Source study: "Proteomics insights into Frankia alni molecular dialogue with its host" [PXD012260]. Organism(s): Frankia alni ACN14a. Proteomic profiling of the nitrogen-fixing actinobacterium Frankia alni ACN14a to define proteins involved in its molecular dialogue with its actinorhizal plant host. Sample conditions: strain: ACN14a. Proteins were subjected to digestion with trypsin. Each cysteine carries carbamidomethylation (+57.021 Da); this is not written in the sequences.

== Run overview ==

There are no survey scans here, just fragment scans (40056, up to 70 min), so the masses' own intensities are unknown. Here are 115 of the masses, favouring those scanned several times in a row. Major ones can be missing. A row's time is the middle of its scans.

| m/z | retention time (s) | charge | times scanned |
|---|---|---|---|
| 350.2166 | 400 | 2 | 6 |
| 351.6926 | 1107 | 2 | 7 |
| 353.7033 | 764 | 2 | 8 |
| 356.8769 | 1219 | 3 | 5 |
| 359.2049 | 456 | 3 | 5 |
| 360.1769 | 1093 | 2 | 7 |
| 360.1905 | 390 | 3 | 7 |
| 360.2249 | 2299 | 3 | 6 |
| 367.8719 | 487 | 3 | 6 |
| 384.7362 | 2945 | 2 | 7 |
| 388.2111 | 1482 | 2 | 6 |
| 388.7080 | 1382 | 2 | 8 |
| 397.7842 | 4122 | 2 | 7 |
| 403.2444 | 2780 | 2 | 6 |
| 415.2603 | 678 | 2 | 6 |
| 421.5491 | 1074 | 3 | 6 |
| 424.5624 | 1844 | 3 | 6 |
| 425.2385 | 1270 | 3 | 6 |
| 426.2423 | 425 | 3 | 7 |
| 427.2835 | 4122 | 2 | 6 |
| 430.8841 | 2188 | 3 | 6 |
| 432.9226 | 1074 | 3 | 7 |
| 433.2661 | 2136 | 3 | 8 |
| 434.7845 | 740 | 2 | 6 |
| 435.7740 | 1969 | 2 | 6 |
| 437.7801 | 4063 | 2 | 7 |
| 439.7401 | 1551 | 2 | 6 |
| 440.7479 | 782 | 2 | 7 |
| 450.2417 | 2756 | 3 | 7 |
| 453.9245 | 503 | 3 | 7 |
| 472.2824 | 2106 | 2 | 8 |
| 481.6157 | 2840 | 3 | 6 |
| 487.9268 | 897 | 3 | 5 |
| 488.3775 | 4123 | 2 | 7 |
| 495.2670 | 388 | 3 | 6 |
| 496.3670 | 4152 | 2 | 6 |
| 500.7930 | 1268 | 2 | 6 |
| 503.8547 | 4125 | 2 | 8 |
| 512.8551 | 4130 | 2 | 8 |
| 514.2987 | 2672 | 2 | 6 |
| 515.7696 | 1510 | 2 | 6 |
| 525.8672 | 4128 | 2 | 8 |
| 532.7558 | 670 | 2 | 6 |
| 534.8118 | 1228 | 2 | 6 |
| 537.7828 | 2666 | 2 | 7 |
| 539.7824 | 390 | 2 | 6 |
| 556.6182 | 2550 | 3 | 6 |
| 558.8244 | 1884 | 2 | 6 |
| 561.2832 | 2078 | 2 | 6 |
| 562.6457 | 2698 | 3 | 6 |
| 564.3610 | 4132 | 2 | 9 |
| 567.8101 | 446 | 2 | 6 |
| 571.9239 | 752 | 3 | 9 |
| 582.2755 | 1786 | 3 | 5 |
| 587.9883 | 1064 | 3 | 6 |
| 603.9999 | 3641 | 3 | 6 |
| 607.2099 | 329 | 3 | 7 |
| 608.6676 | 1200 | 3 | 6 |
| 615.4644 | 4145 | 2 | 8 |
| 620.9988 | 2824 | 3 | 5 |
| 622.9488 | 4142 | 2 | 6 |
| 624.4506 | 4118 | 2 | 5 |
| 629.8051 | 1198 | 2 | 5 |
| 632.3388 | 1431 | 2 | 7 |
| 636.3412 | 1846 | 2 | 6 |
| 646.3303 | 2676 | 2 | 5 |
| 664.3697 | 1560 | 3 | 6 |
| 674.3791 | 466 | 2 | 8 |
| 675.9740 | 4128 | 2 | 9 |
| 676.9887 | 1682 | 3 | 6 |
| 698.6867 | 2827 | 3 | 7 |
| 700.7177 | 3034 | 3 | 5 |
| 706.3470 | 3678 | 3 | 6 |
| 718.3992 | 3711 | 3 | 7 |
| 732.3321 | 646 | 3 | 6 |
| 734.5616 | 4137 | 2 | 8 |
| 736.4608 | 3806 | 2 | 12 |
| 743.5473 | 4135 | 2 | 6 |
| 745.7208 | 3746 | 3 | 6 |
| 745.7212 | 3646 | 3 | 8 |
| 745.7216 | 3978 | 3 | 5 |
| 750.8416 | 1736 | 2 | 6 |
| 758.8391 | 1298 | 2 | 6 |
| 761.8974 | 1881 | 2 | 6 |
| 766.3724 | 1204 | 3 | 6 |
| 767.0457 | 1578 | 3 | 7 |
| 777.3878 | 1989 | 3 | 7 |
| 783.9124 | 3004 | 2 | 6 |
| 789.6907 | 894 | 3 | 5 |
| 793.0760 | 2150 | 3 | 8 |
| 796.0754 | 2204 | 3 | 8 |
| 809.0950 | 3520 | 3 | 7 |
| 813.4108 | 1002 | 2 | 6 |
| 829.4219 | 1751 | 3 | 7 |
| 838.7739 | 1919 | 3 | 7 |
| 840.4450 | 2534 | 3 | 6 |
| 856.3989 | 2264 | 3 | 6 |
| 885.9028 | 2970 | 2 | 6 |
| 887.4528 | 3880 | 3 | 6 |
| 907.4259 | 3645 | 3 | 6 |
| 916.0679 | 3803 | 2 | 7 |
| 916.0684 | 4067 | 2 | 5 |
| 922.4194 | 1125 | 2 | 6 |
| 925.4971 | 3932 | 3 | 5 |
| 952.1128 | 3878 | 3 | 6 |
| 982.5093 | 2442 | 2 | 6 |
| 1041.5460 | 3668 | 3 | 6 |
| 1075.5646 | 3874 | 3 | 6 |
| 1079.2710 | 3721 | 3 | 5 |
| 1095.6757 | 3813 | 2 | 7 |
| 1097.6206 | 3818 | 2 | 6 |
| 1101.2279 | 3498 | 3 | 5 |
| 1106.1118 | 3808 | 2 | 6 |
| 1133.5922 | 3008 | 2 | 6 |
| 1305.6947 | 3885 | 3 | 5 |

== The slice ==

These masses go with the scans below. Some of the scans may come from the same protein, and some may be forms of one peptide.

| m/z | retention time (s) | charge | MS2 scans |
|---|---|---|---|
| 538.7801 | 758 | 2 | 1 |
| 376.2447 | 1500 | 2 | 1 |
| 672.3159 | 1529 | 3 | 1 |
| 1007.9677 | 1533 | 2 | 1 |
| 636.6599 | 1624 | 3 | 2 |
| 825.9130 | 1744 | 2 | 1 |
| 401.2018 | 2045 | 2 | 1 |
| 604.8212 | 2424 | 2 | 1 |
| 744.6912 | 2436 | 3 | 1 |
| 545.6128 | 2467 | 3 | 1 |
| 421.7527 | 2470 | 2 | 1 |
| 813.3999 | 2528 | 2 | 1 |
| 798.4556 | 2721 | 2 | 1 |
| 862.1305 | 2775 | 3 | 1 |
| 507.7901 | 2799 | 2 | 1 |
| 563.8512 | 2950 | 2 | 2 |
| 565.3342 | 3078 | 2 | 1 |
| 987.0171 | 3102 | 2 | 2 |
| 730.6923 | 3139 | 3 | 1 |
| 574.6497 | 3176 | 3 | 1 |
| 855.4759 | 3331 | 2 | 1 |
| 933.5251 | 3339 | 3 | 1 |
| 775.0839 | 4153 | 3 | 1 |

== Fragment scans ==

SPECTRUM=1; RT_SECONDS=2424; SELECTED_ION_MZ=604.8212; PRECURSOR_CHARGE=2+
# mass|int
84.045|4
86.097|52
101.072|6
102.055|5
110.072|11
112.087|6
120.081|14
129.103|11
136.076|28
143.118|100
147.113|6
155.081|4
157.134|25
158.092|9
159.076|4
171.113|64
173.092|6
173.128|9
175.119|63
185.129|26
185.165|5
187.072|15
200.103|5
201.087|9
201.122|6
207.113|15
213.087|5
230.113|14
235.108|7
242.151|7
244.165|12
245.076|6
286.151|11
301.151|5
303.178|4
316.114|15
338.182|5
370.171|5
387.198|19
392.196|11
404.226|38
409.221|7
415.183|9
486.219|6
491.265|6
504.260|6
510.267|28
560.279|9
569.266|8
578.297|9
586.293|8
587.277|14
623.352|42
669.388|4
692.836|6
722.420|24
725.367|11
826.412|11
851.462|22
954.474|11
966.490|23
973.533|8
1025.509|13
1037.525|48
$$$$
Assignment: AVADEVITAYR as its M+1 isotope
Confidence in the match: 0.99
Other contenders: none found
What each peak is: 84.05 [E-H2O immonium], 86.10 [L/I immonium], 102.06 [E immonium], 112.09 [R-NH3 immonium], 136.08 [Y immonium], 143.12 [a2], 155.08 [int TA-H2O], 158.09 [y1-NH3], 159.08 [int AD-CO], 171.11 [b2], 173.09 [int TA], 175.12 [y1], 187.07 [int AD], 207.11 [int AY-CO], 235.11 [int AY], 242.15 [b3], 245.08 [int DE], 303.18 [y5-H2O²⁺], 316.11 [int ADE], 338.18 [y2], 392.20 [y3-NH3], 409.22 [y3], 415.18 [int VADE], 486.22 [b5], 510.27 [y4], 623.35 [y5], 722.42 [y6], 851.46 [y7], 966.49 [y8], 1037.53 [y9]

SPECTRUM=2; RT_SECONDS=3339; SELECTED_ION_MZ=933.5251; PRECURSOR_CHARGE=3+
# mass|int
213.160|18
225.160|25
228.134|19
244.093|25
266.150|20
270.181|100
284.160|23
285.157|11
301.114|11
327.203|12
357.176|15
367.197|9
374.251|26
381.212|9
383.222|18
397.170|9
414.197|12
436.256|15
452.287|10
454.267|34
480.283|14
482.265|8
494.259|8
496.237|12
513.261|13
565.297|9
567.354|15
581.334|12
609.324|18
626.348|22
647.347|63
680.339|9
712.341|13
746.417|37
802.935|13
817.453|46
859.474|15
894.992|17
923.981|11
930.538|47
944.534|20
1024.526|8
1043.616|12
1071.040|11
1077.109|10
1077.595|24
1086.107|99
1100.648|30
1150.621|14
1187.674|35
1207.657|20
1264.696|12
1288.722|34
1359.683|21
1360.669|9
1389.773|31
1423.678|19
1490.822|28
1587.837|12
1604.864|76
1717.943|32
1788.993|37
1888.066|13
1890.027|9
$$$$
Assignment: GIVLNEPSVVAINTTTSGILAVGTDAKR as its M+2 isotope
Confidence in the match: 0.99
Other contenders: none found
What each peak is: 213.16 [int IV], 228.13 [int LN], 244.09 [int NE], 266.15 [int PSV-H2O], 270.18 [b3], 284.16 [int PSV], 327.20 [int VLN], 357.18 [int LNE], 374.25 [y3], 454.27 [int PSVVA], 480.28 [b5-NH3], 567.35 [int PSVVAI], 609.32 [b6-NH3], 626.35 [b6], 647.35 [y6], 746.42 [y7], 802.94 [y16²⁺], 817.45 [y8], 859.47 [y17²⁺], 894.99 [y18²⁺], 930.54 [y9], 944.53 [y19²⁺], 1043.62 [y10], 1077.11 [y22-H2O²⁺], 1077.60 [y22-NH3²⁺], 1086.11 [y22²⁺], 1100.65 [y11], 1150.62 [y23²⁺], 1187.67 [y12], 1207.66 [y24²⁺], 1288.72 [y13], 1389.77 [y14], 1490.82 [y15], 1587.84 [y16-NH3], 1604.86 [y16], 1717.94 [y17], 1788.99 [y18], 1888.07 [y19]

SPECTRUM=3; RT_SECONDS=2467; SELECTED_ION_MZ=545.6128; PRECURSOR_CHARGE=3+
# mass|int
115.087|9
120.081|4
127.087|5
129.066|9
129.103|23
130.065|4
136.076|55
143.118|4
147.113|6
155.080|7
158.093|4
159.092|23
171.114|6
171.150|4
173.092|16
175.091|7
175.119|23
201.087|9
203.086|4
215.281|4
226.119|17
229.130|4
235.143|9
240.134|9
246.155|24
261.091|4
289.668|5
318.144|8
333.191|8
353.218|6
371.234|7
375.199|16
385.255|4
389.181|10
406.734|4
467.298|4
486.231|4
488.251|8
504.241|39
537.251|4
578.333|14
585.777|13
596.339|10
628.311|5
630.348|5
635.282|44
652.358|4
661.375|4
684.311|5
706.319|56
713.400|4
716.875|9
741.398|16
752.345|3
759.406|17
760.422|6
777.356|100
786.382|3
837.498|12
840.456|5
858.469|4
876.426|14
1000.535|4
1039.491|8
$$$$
Assignment: EKLPQYVAAMEEAR
Confidence in the match: 0.99
Other contenders: none found
What each peak is: 136.08 [Y immonium], 143.12 [int VA-CO], 158.09 [y1-NH3], 171.11 [int VA], 173.09 [int EA-CO], 175.09 [int AM-CO], 175.12 [y1], 201.09 [int EA], 203.09 [int AM], 226.12 [int PQ], 229.13 [y2-NH3], 240.13 [b2-H2O], 246.16 [y2], 261.09 [int ME], 289.67 [b5-H2O²⁺], 318.14 [y5²⁺], 353.22 [b3-H2O], 375.20 [y3], 389.18 [y7²⁺], 467.30 [int KLPQ], 486.23 [y4-H2O], 488.25 [int PQYV], 504.24 [y4], 578.33 [b5-H2O], 596.34 [b5], 635.28 [y5], 706.32 [y6], 741.40 [b6-H2O], 759.41 [b6], 777.36 [y7], 840.46 [b7-H2O], 858.47 [b7], 876.43 [y8], 1039.49 [y9]

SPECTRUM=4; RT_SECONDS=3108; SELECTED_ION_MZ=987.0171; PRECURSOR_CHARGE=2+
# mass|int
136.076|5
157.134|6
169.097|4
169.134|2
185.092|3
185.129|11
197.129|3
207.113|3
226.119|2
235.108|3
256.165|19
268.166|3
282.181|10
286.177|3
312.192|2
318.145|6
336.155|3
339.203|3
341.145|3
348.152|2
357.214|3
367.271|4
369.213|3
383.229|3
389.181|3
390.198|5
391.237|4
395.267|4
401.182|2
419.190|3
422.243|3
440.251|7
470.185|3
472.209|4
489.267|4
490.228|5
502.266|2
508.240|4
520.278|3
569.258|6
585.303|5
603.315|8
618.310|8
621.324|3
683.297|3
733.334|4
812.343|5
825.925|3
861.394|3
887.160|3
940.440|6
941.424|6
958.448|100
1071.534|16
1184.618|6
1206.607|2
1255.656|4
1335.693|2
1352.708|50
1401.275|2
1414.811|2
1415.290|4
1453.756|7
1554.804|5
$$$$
Assignment: AIAYTTPALIPGADEVNEK
Confidence in the match: 0.99
Other contenders: none found
What each peak is: 136.08 [Y immonium], 157.13 [a2], 169.10 [int PA], 185.13 [b2], 207.11 [int AY-CO], 226.12 [int PGA], 235.11 [int AY], 256.17 [b3], 268.17 [int IPG], 282.18 [int PAL], 318.15 [int AYT-H2O], 336.16 [int AYT], 339.20 [int IPGA], 341.15 [int PGAD], 383.23 [int TPAL], 390.20 [y3], 395.27 [int PALI], 470.19 [int PGADE], 489.27 [y4], 502.27 [b5-H2O], 520.28 [b5], 569.26 [int PGADEV], 603.32 [b6-H2O], 618.31 [y5], 621.32 [b6], 733.33 [y6], 861.39 [y8], 940.44 [y9-H2O], 941.42 [y9-NH3], 958.45 [y9], 1071.53 [y10], 1184.62 [y11], 1255.66 [y12], 1352.71 [y13], 1453.76 [y14], 1554.80 [y15]

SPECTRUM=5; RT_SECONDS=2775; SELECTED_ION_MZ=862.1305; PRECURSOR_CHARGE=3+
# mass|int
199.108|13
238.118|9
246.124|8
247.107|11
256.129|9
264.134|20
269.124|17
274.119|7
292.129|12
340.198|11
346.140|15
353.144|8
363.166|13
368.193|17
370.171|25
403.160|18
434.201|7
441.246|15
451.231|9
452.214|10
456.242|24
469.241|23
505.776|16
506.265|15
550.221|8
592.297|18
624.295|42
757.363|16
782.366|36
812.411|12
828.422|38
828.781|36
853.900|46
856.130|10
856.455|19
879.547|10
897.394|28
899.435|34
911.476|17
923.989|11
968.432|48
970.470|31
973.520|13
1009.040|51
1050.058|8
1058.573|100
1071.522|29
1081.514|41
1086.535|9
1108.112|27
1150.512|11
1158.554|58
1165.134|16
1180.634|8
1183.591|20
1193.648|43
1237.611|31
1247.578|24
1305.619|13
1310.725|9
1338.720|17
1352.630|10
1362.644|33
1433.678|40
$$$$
Assignment: TPGNVVAVRPLKDGVIADFETTER
Confidence in the match: 0.99
Other contenders: none found
What each peak is: 199.11 [b2], 238.12 [b3-H2O], 256.13 [b3], 269.12 [int PGN], 353.14 [b4-NH3], 368.19 [int PGNV], 370.17 [b4], 441.25 [a5], 451.23 [b5-H2O], 452.21 [b5-NH3], 469.24 [b5], 782.37 [y6], 856.13 [prec-H2O³⁺], 856.46 [prec-NH3³⁺], 897.39 [y7], 923.99 [y16²⁺], 968.43 [y8], 973.52 [y17²⁺], 1009.04 [y18²⁺], 1050.06 [y19-NH3²⁺], 1058.57 [y19²⁺], 1081.51 [y9], 1108.11 [y20²⁺], 1165.13 [y21²⁺], 1193.65 [y22²⁺], 1237.61 [y11], 1352.63 [y12]
Further peaks fit a co-eluting peptide: QYAGFSTAAASNAFYR (2+, m/z 862.91): 292.13 [b2], 363.17 [b3], 757.36 [y6], 899.44 [y8], 970.47 [y9], 1071.52 [y10], 1158.55 [y11], 1305.62 [y12], 1362.64 [y13], 1433.68 [y14]

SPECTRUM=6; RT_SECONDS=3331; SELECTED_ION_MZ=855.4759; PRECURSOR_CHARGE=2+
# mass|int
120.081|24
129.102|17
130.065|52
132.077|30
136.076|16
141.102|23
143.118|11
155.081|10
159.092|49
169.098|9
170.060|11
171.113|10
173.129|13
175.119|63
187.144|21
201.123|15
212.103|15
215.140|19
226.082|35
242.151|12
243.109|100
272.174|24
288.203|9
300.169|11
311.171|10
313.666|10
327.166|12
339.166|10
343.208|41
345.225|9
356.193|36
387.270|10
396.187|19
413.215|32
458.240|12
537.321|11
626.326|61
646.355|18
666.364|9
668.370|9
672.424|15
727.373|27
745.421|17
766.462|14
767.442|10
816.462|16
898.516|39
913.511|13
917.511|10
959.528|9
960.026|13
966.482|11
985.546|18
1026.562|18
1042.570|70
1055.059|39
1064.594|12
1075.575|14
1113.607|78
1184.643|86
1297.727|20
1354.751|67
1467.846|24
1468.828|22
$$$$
Assignment: NQLGLAAGSPEWVVLR
Confidence in the match: 0.90
Other contenders: none found
What each peak is: 143.12 [int LG-CO], 159.09 [W immonium], 171.11 [int LG], 175.12 [y1], 226.08 [b2-NH3], 242.15 [int QL], 243.11 [b2], 288.20 [y2], 339.17 [b3-NH3], 356.19 [b3], 387.27 [y3], 396.19 [b4-NH3], 413.22 [b4], 668.37 [b7], 672.42 [y5], 898.52 [y7], 985.55 [y8], 1042.57 [y9], 1113.61 [y10], 1184.64 [y11], 1297.73 [y12], 1354.75 [y13], 1467.85 [y14]

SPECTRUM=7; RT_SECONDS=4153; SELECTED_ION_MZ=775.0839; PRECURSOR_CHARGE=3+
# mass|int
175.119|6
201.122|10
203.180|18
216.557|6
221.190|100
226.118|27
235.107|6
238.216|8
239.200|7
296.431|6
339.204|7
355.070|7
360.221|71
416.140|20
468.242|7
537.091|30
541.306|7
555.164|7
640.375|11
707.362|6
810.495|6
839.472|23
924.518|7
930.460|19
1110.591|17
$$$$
Assignment: no confident match

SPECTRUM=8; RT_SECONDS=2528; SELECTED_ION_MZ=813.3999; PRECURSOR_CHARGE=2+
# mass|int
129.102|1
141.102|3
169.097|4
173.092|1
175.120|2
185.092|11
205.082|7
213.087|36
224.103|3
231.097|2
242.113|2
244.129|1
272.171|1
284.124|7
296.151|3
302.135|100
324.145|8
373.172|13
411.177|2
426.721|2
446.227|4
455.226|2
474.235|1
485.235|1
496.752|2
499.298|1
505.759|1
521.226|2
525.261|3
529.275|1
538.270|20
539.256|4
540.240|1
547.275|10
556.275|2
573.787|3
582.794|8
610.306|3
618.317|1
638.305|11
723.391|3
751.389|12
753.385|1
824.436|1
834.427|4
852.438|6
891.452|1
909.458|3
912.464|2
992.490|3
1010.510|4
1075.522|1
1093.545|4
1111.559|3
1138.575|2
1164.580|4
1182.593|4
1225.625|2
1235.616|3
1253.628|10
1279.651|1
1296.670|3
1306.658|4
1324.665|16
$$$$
Assignment: HWSQVLTGTTAAAPDA
Confidence in the match: 0.99
Other contenders: none found
What each peak is: 141.10 [int AP-CO], 169.10 [int AP], 173.09 [int TA], 185.09 [int PD-CO], 205.08 [y2], 213.09 [int PD], 244.13 [int TAA], 284.12 [y3-H2O], 296.15 [a2], 302.14 [y3], 324.15 [b2], 373.17 [y4], 411.18 [b3], 446.23 [b8-H2O²⁺], 496.75 [b9-H2O²⁺], 505.76 [b9²⁺], 521.23 [b4-H2O], 547.28 [b10-H2O²⁺], 556.28 [b10²⁺], 582.79 [b11-H2O²⁺], 610.31 [a5], 618.32 [b12-H2O²⁺], 638.31 [b5], 723.39 [a6], 751.39 [b6], 834.43 [b7-H2O], 852.44 [b7], 891.45 [b8-H2O], 909.46 [b8], 992.49 [b9-H2O], 1010.51 [b9], 1093.55 [b10-H2O], 1111.56 [b10], 1164.58 [b11-H2O], 1182.59 [b11], 1225.63 [a12], 1235.62 [b12-H2O], 1253.63 [b12], 1296.67 [a13], 1306.66 [b13-H2O], 1324.67 [b13]

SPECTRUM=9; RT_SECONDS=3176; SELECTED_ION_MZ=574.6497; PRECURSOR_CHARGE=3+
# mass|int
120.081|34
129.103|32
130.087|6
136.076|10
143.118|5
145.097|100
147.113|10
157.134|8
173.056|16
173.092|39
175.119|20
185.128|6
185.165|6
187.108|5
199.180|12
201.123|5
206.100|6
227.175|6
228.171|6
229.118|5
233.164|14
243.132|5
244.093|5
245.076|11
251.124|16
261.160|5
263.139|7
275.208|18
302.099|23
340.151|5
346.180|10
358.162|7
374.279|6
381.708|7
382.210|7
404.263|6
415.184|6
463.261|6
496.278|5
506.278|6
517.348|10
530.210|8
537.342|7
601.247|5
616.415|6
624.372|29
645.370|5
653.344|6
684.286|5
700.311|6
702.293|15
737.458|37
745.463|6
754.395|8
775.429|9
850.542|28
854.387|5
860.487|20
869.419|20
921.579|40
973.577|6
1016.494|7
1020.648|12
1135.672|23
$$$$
Assignment: TAGDELDVAIISYVKK
Confidence in the match: 0.99
Other contenders: none found
What each peak is: 129.10 [y1-H2O], 130.09 [y1-NH3], 136.08 [Y immonium], 145.10 [a2], 147.11 [y1], 157.13 [int AI-CO], 173.06 [int GD], 173.09 [b2], 185.13 [int AI], 199.18 [int II-CO], 201.12 [int IS], 227.18 [int II], 228.17 [int VK], 229.12 [int LD], 243.13 [int EL], 244.09 [int AGD], 245.08 [int DE], 263.14 [int YV], 275.21 [y2], 302.10 [int GDE], 340.15 [int DEL-H2O], 358.16 [int DEL], 374.28 [y3], 415.18 [int GDEL], 537.34 [y4], 624.37 [y5], 684.29 [b7-H2O], 702.29 [b7], 737.46 [y6], 775.43 [y14²⁺], 850.54 [y7], 854.39 [b9-H2O], 921.58 [y8], 1020.65 [y9], 1135.67 [y10]

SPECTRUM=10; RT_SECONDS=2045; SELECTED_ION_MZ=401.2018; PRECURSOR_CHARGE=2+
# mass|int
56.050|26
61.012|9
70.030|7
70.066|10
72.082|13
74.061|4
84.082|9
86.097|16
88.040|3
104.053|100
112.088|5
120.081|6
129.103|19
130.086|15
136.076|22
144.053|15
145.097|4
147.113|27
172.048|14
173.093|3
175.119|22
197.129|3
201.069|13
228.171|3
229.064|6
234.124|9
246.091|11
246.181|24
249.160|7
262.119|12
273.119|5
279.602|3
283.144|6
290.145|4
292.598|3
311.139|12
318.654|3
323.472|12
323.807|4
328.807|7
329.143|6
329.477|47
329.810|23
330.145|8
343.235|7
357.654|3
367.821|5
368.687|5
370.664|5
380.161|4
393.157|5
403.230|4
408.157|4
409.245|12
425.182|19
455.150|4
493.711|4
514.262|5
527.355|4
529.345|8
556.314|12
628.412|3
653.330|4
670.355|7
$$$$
Assignment: unknown

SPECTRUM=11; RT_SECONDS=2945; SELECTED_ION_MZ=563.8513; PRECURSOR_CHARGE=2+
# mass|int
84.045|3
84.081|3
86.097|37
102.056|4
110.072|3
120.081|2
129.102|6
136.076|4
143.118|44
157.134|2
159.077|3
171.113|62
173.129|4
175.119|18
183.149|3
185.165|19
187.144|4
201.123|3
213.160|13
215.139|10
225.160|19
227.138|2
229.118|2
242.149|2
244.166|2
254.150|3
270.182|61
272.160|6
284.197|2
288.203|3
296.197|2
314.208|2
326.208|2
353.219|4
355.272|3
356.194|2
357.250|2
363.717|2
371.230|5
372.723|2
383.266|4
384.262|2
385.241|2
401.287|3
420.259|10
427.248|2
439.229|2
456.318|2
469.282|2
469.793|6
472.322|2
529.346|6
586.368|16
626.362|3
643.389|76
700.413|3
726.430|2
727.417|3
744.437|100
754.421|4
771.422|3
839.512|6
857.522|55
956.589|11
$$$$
Assignment: GIVLTGGGALLR
Confidence in the match: 0.99
Other contenders: none found
What each peak is: 86.10 [L/I immonium], 143.12 [a2], 159.08 [int TG], 171.11 [b2], 175.12 [y1], 185.17 [int IV-CO], 187.14 [int LT-CO], 213.16 [int IV], 215.14 [int LT], 242.15 [int GAL], 254.15 [int LTG-H2O], 270.18 [b3], 272.16 [int LTG], 288.20 [y2], 296.20 [int VLT-H2O], 314.21 [int VLT], 355.27 [a4], 363.72 [y8-H2O²⁺], 371.23 [int VLTG], 372.72 [y8²⁺], 383.27 [b4], 384.26 [y3-NH3], 401.29 [y3], 420.26 [y9-H2O²⁺], 469.79 [y10-H2O²⁺], 472.32 [y4], 529.35 [y5], 586.37 [y6], 626.36 [y7-NH3], 643.39 [y7], 726.43 [y8-H2O], 727.42 [y8-NH3], 744.44 [y8], 857.52 [y9], 956.59 [y10]

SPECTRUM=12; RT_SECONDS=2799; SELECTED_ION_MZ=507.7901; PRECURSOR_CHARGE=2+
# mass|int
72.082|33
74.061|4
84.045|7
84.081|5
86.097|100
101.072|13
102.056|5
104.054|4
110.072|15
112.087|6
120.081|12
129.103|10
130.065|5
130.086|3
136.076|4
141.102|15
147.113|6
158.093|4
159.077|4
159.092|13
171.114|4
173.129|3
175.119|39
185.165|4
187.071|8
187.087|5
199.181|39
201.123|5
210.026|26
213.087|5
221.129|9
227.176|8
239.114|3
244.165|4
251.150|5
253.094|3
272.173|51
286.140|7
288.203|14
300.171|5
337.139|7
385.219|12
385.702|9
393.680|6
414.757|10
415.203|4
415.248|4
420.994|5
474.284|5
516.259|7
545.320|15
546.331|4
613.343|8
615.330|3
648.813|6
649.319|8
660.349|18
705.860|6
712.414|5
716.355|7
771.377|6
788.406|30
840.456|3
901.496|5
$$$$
Assignment: LLQDAWIR
Confidence in the match: 0.99
Other contenders: none found
What each peak is: 84.05 [Q-NH3 immonium], 86.10 [L/I immonium], 101.07 [Q immonium], 112.09 [R-NH3 immonium], 158.09 [y1-NH3], 159.08 [int DA-CO], 159.09 [W immonium], 175.12 [y1], 187.07 [int DA], 199.18 [a2], 227.18 [b2], 288.20 [y2], 300.17 [int WI], 385.70 [y6-H2O²⁺], 474.28 [y3], 545.32 [y4], 660.35 [y5], 771.38 [y6-NH3], 788.41 [y6], 840.46 [b7], 901.50 [y7]

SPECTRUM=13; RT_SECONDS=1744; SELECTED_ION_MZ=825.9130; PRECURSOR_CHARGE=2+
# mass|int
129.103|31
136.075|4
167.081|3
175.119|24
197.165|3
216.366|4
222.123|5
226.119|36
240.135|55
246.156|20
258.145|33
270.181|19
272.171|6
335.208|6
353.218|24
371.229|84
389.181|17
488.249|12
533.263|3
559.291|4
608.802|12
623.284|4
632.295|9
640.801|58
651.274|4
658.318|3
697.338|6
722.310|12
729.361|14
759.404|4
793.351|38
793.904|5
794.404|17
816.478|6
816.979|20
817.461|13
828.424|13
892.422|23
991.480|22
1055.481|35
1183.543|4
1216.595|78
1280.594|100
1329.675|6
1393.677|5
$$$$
Relative to scan 3, this peptide measures about 15.99 Da heavier. Recurring here: scan 3's b6, y1 and y2. Moved by the same mass: that scan's y5 to 651.27, y6 to 722.31, y7 to 793.35, y8 to 892.42, y9 to 1055.48.
Assignment: EKLPQYVAAM[Oxidation]EEAR
Confidence in the match: 0.99
Other contenders: none found
What each peak is: 136.08 [Y immonium], 175.12 [y1], 226.12 [int PQ], 240.14 [b2-H2O], 246.16 [y2], 258.15 [b2], 353.22 [b3-H2O], 371.23 [b3], 389.18 [int PQY], 488.25 [int PQYV], 559.29 [int PQYVA], 608.80 [y11-CH4SO²⁺], 640.80 [y11²⁺], 651.27 [y5], 658.32 [y6-CH4SO], 697.34 [y12²⁺], 722.31 [y6], 759.40 [b6], 793.35 [y7], 828.42 [y8-CH4SO], 892.42 [y8], 991.48 [y9-CH4SO], 1055.48 [y9], 1183.54 [y10], 1216.60 [y11-CH4SO], 1280.59 [y11], 1329.68 [y12-CH4SO], 1393.68 [y12]

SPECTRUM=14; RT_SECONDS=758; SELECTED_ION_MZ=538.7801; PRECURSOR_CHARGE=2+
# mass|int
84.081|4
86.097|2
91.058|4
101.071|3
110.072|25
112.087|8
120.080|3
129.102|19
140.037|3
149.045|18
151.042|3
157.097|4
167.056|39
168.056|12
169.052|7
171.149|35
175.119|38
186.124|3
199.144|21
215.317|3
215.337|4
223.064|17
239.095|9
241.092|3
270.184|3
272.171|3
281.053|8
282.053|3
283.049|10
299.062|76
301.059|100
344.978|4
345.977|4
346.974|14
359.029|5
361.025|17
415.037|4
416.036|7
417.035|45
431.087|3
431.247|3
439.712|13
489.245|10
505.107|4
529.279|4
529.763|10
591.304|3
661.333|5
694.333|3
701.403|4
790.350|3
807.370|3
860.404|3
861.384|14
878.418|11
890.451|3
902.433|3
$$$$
Assignment: VVASEEMRR
Confidence in the match: 0.99
Other contenders: none found
What each peak is: 112.09 [R-NH3 immonium], 171.15 [a2], 175.12 [y1], 199.14 [b2], 270.18 [b3], 439.71 [y7²⁺], 489.25 [y8²⁺], 591.30 [y4], 790.35 [y6-NH3], 807.37 [y6], 860.40 [y7-H2O], 861.38 [y7-NH3], 878.42 [y7], 902.43 [b8]

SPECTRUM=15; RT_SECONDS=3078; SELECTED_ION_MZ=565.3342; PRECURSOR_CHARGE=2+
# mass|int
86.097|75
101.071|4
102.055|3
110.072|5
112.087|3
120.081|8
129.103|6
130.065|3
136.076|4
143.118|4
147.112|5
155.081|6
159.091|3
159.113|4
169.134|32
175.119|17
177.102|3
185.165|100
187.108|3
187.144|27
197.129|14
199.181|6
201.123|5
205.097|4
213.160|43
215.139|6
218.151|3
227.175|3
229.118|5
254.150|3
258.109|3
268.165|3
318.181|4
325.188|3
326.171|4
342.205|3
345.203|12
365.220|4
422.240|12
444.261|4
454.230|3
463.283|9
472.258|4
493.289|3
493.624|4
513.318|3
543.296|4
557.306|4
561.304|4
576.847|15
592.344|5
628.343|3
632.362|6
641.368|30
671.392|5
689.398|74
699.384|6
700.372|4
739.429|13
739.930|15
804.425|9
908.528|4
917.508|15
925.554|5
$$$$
Assignment: VILDPGIGFAK
Confidence in the match: 0.99
Other contenders: none found
What each peak is: 86.10 [L/I immonium], 120.08 [F immonium], 129.10 [y1-H2O], 147.11 [y1], 155.08 [int PG], 185.17 [a2], 199.18 [int IL-CO], 201.12 [y2-NH3], 213.16 [b2], 218.15 [y2], 227.18 [int IL], 229.12 [int LD], 268.17 [y5²⁺], 325.19 [int PGIG], 326.17 [int LDP], 342.21 [int ILD], 345.20 [y7²⁺], 365.22 [y3], 422.24 [y4], 472.26 [int PGIGF], 543.30 [int PGIGFA], 592.34 [y6], 689.40 [y7], 804.43 [y8], 917.51 [y9]
Further peaks fit a co-eluting peptide: GFLLAAPVADR (2+, m/z 565.32): 175.12 [y1], 205.10 [b2], 318.18 [b3], 557.31 [y5], 628.34 [y6], 699.38 [y7]

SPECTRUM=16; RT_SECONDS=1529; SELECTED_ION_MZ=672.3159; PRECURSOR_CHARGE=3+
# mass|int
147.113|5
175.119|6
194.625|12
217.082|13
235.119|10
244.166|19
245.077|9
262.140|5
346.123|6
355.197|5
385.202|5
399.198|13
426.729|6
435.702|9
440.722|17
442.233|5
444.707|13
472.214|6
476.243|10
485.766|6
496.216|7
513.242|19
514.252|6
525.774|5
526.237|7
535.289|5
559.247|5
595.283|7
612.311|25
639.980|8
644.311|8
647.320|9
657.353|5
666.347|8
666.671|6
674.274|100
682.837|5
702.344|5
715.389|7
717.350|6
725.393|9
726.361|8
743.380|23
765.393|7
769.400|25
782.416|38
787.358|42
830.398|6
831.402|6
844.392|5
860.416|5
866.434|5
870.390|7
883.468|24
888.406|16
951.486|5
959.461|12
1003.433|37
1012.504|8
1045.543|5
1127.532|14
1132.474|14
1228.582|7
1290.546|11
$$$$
Assignment: RGEESDITDETGIVNHDK
Confidence in the match: 0.99
Other contenders: none found
What each peak is: 147.11 [y1], 217.08 [int ES], 245.08 [int DE], 262.14 [y2], 346.12 [int EES], 399.20 [y3], 435.70 [b8-H2O²⁺], 442.23 [y8²⁺], 444.71 [b8²⁺], 472.21 [b4], 496.22 [y4-NH3], 513.24 [y4], 559.25 [b5], 595.28 [y5-NH3], 612.31 [y5], 674.27 [b6], 725.39 [y6], 765.39 [y7-NH3], 782.42 [y7], 787.36 [b7], 860.42 [a8], 866.43 [y8-NH3], 870.39 [b8-H2O], 883.47 [y8], 888.41 [b8], 1003.43 [b9], 1012.50 [y9], 1127.53 [y10], 1132.47 [b10], 1228.58 [y11], 1290.55 [b12]

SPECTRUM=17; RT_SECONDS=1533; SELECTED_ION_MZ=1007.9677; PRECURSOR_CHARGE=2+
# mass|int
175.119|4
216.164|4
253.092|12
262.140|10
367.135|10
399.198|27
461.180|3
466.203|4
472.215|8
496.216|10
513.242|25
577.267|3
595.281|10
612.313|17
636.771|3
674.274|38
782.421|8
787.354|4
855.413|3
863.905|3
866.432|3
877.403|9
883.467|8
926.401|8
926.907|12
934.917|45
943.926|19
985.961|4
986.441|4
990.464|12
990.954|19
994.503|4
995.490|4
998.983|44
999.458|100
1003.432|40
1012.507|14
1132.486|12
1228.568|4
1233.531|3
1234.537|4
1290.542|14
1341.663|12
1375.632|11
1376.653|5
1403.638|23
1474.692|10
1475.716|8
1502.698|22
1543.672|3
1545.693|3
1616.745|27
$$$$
Same neutral mass as scan 16, at another charge and at about the same time. Shared peaks include scan 16's y2, y3, y4, y5, y7, y8, y9 and y11.
Assignment: RGEESDITDETGIVNHDK
Confidence in the match: 0.99
Other contenders: none found
What each peak is: 253.09 [int HD], 262.14 [y2], 367.14 [int NHD], 399.20 [y3], 466.20 [int VNHD], 472.22 [b4], 496.22 [y4-NH3], 513.24 [y4], 595.28 [y5-NH3], 612.31 [y5], 636.77 [b12-H2O²⁺], 674.27 [b6], 782.42 [y7], 787.35 [b7], 866.43 [y8-NH3], 877.40 [b16²⁺], 883.47 [y8], 926.40 [b17-NH3²⁺], 926.91 [b17-NH3²⁺ 13C], 934.92 [b17²⁺], 994.50 [y9-H2O], 995.49 [y9-NH3], 999.46 [prec-NH3²⁺], 1003.43 [b9], 1012.51 [y9], 1132.49 [b10], 1228.57 [y11], 1233.53 [b11], 1234.54 [b11 13C], 1290.54 [b12], 1341.66 [y12], 1375.63 [a13], 1403.64 [b13], 1502.70 [b14], 1616.75 [b15]

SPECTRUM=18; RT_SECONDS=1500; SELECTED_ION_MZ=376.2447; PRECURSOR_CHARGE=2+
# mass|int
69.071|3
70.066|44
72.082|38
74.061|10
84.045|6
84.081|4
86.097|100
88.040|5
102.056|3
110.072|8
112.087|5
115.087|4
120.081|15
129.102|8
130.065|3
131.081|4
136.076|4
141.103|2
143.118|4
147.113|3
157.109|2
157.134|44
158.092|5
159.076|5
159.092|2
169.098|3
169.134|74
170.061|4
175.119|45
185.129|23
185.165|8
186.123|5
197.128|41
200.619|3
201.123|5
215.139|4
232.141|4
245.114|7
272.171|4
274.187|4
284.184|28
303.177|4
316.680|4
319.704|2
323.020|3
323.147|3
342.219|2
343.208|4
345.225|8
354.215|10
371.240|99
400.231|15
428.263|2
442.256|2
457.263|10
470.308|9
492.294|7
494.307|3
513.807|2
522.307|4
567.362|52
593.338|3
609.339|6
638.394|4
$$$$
Assignment: IAPVPVR
Confidence in the match: 0.50
Other contenders: LAPVPVR (0.50)
What each peak is (first sequence): 70.07 [P immonium], 72.08 [V immonium], 86.10 [L/I immonium], 112.09 [R-NH3 immonium], 141.10 [int AP-CO], 157.11 [y1-H2O], 157.13 [a2], 158.09 [y1-NH3], 169.10 [int AP], 169.13 [int PV-CO], 175.12 [y1], 185.13 [b2], 197.13 [int PV], 274.19 [y2], 284.18 [y5²⁺], 319.70 [y6²⁺], 354.22 [y3-NH3], 371.24 [y3], 470.31 [y4], 567.36 [y5], 638.39 [y6]

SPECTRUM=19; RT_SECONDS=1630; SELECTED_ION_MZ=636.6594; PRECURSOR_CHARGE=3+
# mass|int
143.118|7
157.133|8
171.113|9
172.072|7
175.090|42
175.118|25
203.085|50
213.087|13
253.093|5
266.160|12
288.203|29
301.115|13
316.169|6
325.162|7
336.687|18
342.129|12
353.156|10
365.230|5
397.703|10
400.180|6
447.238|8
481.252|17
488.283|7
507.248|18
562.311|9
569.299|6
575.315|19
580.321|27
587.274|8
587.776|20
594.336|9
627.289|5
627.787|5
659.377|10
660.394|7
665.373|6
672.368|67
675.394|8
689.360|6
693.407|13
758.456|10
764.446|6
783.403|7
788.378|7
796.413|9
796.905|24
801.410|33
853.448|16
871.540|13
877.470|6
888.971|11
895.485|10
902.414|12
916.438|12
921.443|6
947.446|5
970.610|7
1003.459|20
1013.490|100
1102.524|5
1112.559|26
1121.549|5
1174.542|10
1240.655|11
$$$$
Assignment: MAIGSAHKVPDEPSAEIR
Confidence in the match: 0.99
Other contenders: none found
What each peak is: 143.12 [int IG-CO], 171.11 [int IG], 175.09 [a2], 175.12 [y1], 203.09 [b2], 213.09 [int PD], 266.16 [int HK], 288.20 [y2], 316.17 [b3], 336.69 [y6²⁺], 342.13 [int PDE], 353.16 [int GSAH], 365.23 [int HKV], 488.28 [y4], 507.25 [y9²⁺], 569.30 [y16³⁺], 575.32 [y5], 672.37 [y6], 689.36 [y12²⁺], 783.40 [y7-H2O], 796.41 [b8], 796.91 [y15²⁺], 801.41 [y7], 853.45 [y16²⁺], 877.47 [b9-H2O], 888.97 [y17²⁺], 895.49 [b9], 916.44 [y8], 1013.49 [y9], 1112.56 [y10], 1240.66 [y11]
Further peaks fit a co-eluting peptide: NGEVLVGEVAKR (2+, m/z 635.86): 172.07 [b2], 301.12 [b3], 400.18 [b4], 758.46 [y7], 871.54 [y8], 970.61 [y9]

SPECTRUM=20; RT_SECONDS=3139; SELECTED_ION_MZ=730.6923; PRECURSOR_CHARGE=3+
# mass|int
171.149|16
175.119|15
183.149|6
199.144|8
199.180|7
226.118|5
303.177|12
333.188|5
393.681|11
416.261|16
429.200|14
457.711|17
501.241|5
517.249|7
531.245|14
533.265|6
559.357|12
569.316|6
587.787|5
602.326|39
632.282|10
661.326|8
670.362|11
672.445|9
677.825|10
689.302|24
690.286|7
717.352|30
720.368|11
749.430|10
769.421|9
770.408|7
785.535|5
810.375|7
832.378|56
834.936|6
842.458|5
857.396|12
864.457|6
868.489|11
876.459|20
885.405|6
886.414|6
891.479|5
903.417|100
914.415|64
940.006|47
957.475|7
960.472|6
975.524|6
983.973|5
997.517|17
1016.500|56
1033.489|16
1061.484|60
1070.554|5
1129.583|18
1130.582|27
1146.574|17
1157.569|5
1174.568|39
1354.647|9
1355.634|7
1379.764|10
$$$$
Assignment: RSEGAMGPAGFLIADDGEIGAR
Confidence in the match: 0.99
Other contenders: none found
What each peak is: 175.12 [y1], 226.12 [int GPA], 303.18 [y3], 393.68 [b8²⁺], 416.26 [y4], 429.20 [b9²⁺], 457.71 [b10²⁺], 501.24 [b5], 531.25 [b11²⁺], 587.79 [b12²⁺], 602.33 [y6], 632.28 [b6], 689.30 [b7], 717.35 [y7], 832.38 [y8], 857.40 [b9], 885.41 [y9-H2O], 886.41 [a10], 903.42 [y9], 914.42 [b10], 1016.50 [y10], 1033.49 [a11], 1061.48 [b11], 1129.58 [y11], 1146.57 [a12], 1174.57 [b12]

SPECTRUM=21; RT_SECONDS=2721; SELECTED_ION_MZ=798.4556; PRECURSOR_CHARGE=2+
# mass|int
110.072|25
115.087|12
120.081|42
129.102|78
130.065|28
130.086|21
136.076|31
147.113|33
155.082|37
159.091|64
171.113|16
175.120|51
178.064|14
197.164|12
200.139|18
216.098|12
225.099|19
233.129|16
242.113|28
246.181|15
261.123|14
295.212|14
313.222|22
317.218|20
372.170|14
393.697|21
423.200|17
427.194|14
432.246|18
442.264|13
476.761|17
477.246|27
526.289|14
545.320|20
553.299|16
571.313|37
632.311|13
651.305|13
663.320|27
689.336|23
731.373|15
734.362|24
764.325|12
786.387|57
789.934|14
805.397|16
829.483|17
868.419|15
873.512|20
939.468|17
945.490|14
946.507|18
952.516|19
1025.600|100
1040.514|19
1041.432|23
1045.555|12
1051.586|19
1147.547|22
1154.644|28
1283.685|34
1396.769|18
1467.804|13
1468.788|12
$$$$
Assignment: KAIEEPVNAVIDAVK
Confidence in the match: 0.99
Other contenders: none found
What each peak is: 129.10 [y1-H2O], 130.09 [y1-NH3], 147.11 [y1], 200.14 [b2], 246.18 [y2], 295.21 [b3-H2O], 313.22 [b3], 317.22 [y3], 432.25 [y4], 442.26 [b4], 476.76 [b9²⁺], 526.29 [b10²⁺], 553.30 [b5-H2O], 571.31 [b5], 789.93 [prec-NH3²⁺], 829.48 [y8], 952.52 [b9], 1025.60 [y10], 1051.59 [b10], 1154.64 [y11], 1283.69 [y12], 1396.77 [y13], 1467.80 [y14]

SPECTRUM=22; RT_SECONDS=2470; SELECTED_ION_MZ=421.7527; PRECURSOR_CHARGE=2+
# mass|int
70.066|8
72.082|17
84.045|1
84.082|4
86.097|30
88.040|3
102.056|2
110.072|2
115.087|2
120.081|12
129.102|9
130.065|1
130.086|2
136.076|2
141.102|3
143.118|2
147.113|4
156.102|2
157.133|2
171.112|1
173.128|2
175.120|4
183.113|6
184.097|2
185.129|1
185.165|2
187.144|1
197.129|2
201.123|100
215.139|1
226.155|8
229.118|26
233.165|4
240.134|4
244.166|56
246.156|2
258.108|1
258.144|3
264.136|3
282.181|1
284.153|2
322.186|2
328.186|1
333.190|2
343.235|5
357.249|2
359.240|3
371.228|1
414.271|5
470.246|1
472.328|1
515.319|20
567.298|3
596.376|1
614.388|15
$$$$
Assignment: DLVTGLPK
Confidence in the match: 0.99
Other contenders: none found
What each peak is: 70.07 [P immonium], 72.08 [V immonium], 84.08 [K-NH3 immonium], 86.10 [L/I immonium], 88.04 [a1], 129.10 [y1-H2O], 130.09 [y1-NH3], 143.12 [int GL-CO], 147.11 [y1], 171.11 [int GL], 201.12 [a2], 226.16 [y2-H2O], 229.12 [b2], 240.13 [int VTG-H2O], 244.17 [y2], 258.14 [int VTG], 328.19 [b3], 357.25 [y3], 371.23 [int LVTG], 414.27 [y4], 515.32 [y5], 596.38 [y6-H2O], 614.39 [y6]

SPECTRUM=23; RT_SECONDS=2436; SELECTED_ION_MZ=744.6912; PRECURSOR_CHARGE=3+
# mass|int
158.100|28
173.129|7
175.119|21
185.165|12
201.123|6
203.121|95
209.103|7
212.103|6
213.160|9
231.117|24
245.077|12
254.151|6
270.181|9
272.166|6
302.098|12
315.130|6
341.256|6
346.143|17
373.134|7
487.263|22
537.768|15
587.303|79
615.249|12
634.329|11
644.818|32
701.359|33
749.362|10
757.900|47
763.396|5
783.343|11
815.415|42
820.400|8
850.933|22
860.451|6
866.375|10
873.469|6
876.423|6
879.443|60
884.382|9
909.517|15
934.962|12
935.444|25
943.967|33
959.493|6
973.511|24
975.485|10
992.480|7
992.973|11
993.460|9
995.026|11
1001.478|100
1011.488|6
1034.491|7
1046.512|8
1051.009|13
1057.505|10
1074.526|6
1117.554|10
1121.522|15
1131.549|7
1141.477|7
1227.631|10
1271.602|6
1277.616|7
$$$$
Assignment: MVDEGADLIDVGGESTRPGASR
Confidence in the match: 0.99
Other contenders: none found
What each peak is: 175.12 [y1], 203.12 [a2], 231.12 [b2], 245.08 [int DE], 302.10 [int DEG], 346.14 [b3], 373.13 [int DEGA], 487.26 [y5], 537.77 [y11²⁺], 587.30 [y12²⁺], 644.82 [y13²⁺], 701.36 [y14²⁺], 757.90 [y15²⁺], 815.42 [y16²⁺], 850.93 [y17²⁺], 879.44 [y18²⁺], 934.96 [y19-H2O²⁺], 935.44 [y19-NH3²⁺], 943.97 [y19²⁺], 992.48 [y20-H2O²⁺], 992.97 [y20-NH3²⁺], 1001.48 [y20²⁺], 1051.01 [y21²⁺], 1057.51 [y11-NH3], 1074.53 [y11], 1271.60 [y13-NH3]
Further peaks fit a co-eluting peptide: LVGVSVDADGAPAYR (2+, m/z 745.39): 213.16 [b2], 270.18 [b3], 634.33 [y6], 749.36 [y7], 820.40 [y8], 1034.49 [y10], 1121.52 [y11], 1277.62 [y13]

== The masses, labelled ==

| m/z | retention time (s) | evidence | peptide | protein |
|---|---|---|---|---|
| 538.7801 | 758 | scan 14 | VVASEEMRR | folP |
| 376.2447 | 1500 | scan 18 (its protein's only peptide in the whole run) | IAPVPVR (I or L uncertain) | Putative pre-16S rRNA nuclease (Q0RF66) (rests on one peptide) |
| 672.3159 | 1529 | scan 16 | RGEESDITDETGIVNHDK | Dioxygenase hydroxylase component alpha subunit (Q0RKB2) |
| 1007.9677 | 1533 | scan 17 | RGEESDITDETGIVNHDK | Dioxygenase hydroxylase component alpha subunit (Q0RKB2) |
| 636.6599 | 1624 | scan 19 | MAIGSAHKVPDEPSAEIR | mreB |
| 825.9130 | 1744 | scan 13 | EKLPQYVAAM[Oxidation]EEAR | Dioxygenase hydroxylase component alpha subunit (Q0RKB2) |
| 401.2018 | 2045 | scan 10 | no label | - |
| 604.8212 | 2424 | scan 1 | AVADEVITAYR as its M+1 isotope | Glycosyltransferase (Q0RRC4) |
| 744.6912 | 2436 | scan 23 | MVDEGADLIDVGGESTRPGASR | folP |
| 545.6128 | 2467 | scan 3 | EKLPQYVAAMEEAR | Dioxygenase hydroxylase component alpha subunit (Q0RKB2) |
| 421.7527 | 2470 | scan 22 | DLVTGLPK | mreB |
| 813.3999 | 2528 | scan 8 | HWSQVLTGTTAAAPDA | Dioxygenase hydroxylase component alpha subunit (Q0RKB2) |
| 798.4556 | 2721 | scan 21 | KAIEEPVNAVIDAVK | mreB |
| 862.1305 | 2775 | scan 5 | TPGNVVAVRPLKDGVIADFETTER | mreB |
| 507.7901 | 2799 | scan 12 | LLQDAWIR | Glycosyltransferase (Q0RRC4) |
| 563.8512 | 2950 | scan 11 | GIVLTGGGALLR | mreB |
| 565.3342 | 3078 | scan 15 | VILDPGIGFAK | folP |
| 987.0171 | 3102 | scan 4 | AIAYTTPALIPGADEVNEK | Dioxygenase hydroxylase component alpha subunit (Q0RKB2) |
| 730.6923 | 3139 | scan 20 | RSEGAMGPAGFLIADDGEIGAR | Dioxygenase hydroxylase component alpha subunit (Q0RKB2) |
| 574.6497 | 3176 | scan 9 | TAGDELDVAIISYVKK | mreB |
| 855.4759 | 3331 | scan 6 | NQLGLAAGSPEWVVLR | Dioxygenase hydroxylase component alpha subunit (Q0RKB2) |
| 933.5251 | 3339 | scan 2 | GIVLNEPSVVAINTTTSGILAVGTDAKR as its M+2 isotope | mreB |
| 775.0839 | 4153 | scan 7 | no label | - |

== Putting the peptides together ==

- Scans 1 and 12: 2 peptides of Glycosyltransferase (FRAAL1235, Q0RRC4). These scans cover residues 66-73 and 147-157 of its 375 residues.
- Scans 2, 5, 9, 11, 19, 21 and 22: 7 peptides of Cell shape-determining protein MreB (mreB, Q0RPG7). These scans cover residues 18-45, 50-73, 172-187, 203-220, 223-230, 241-255 and 273-284 of its 332 residues.
- Scans 3, 4, 6, 8, 13, 16, 17 and 20: 6 peptides of Dioxygenase hydroxylase component alpha subunit (FRAAL3402, Q0RKB2). These scans cover residues 278-291, 331-349, 353-408 and 420-435 of its 435 residues.
- Scans 14, 15 and 23: 3 peptides of Dihydropteroate synthase (folP, Q0RB55). These scans cover residues 45-75 and 179-189 of its 353 residues.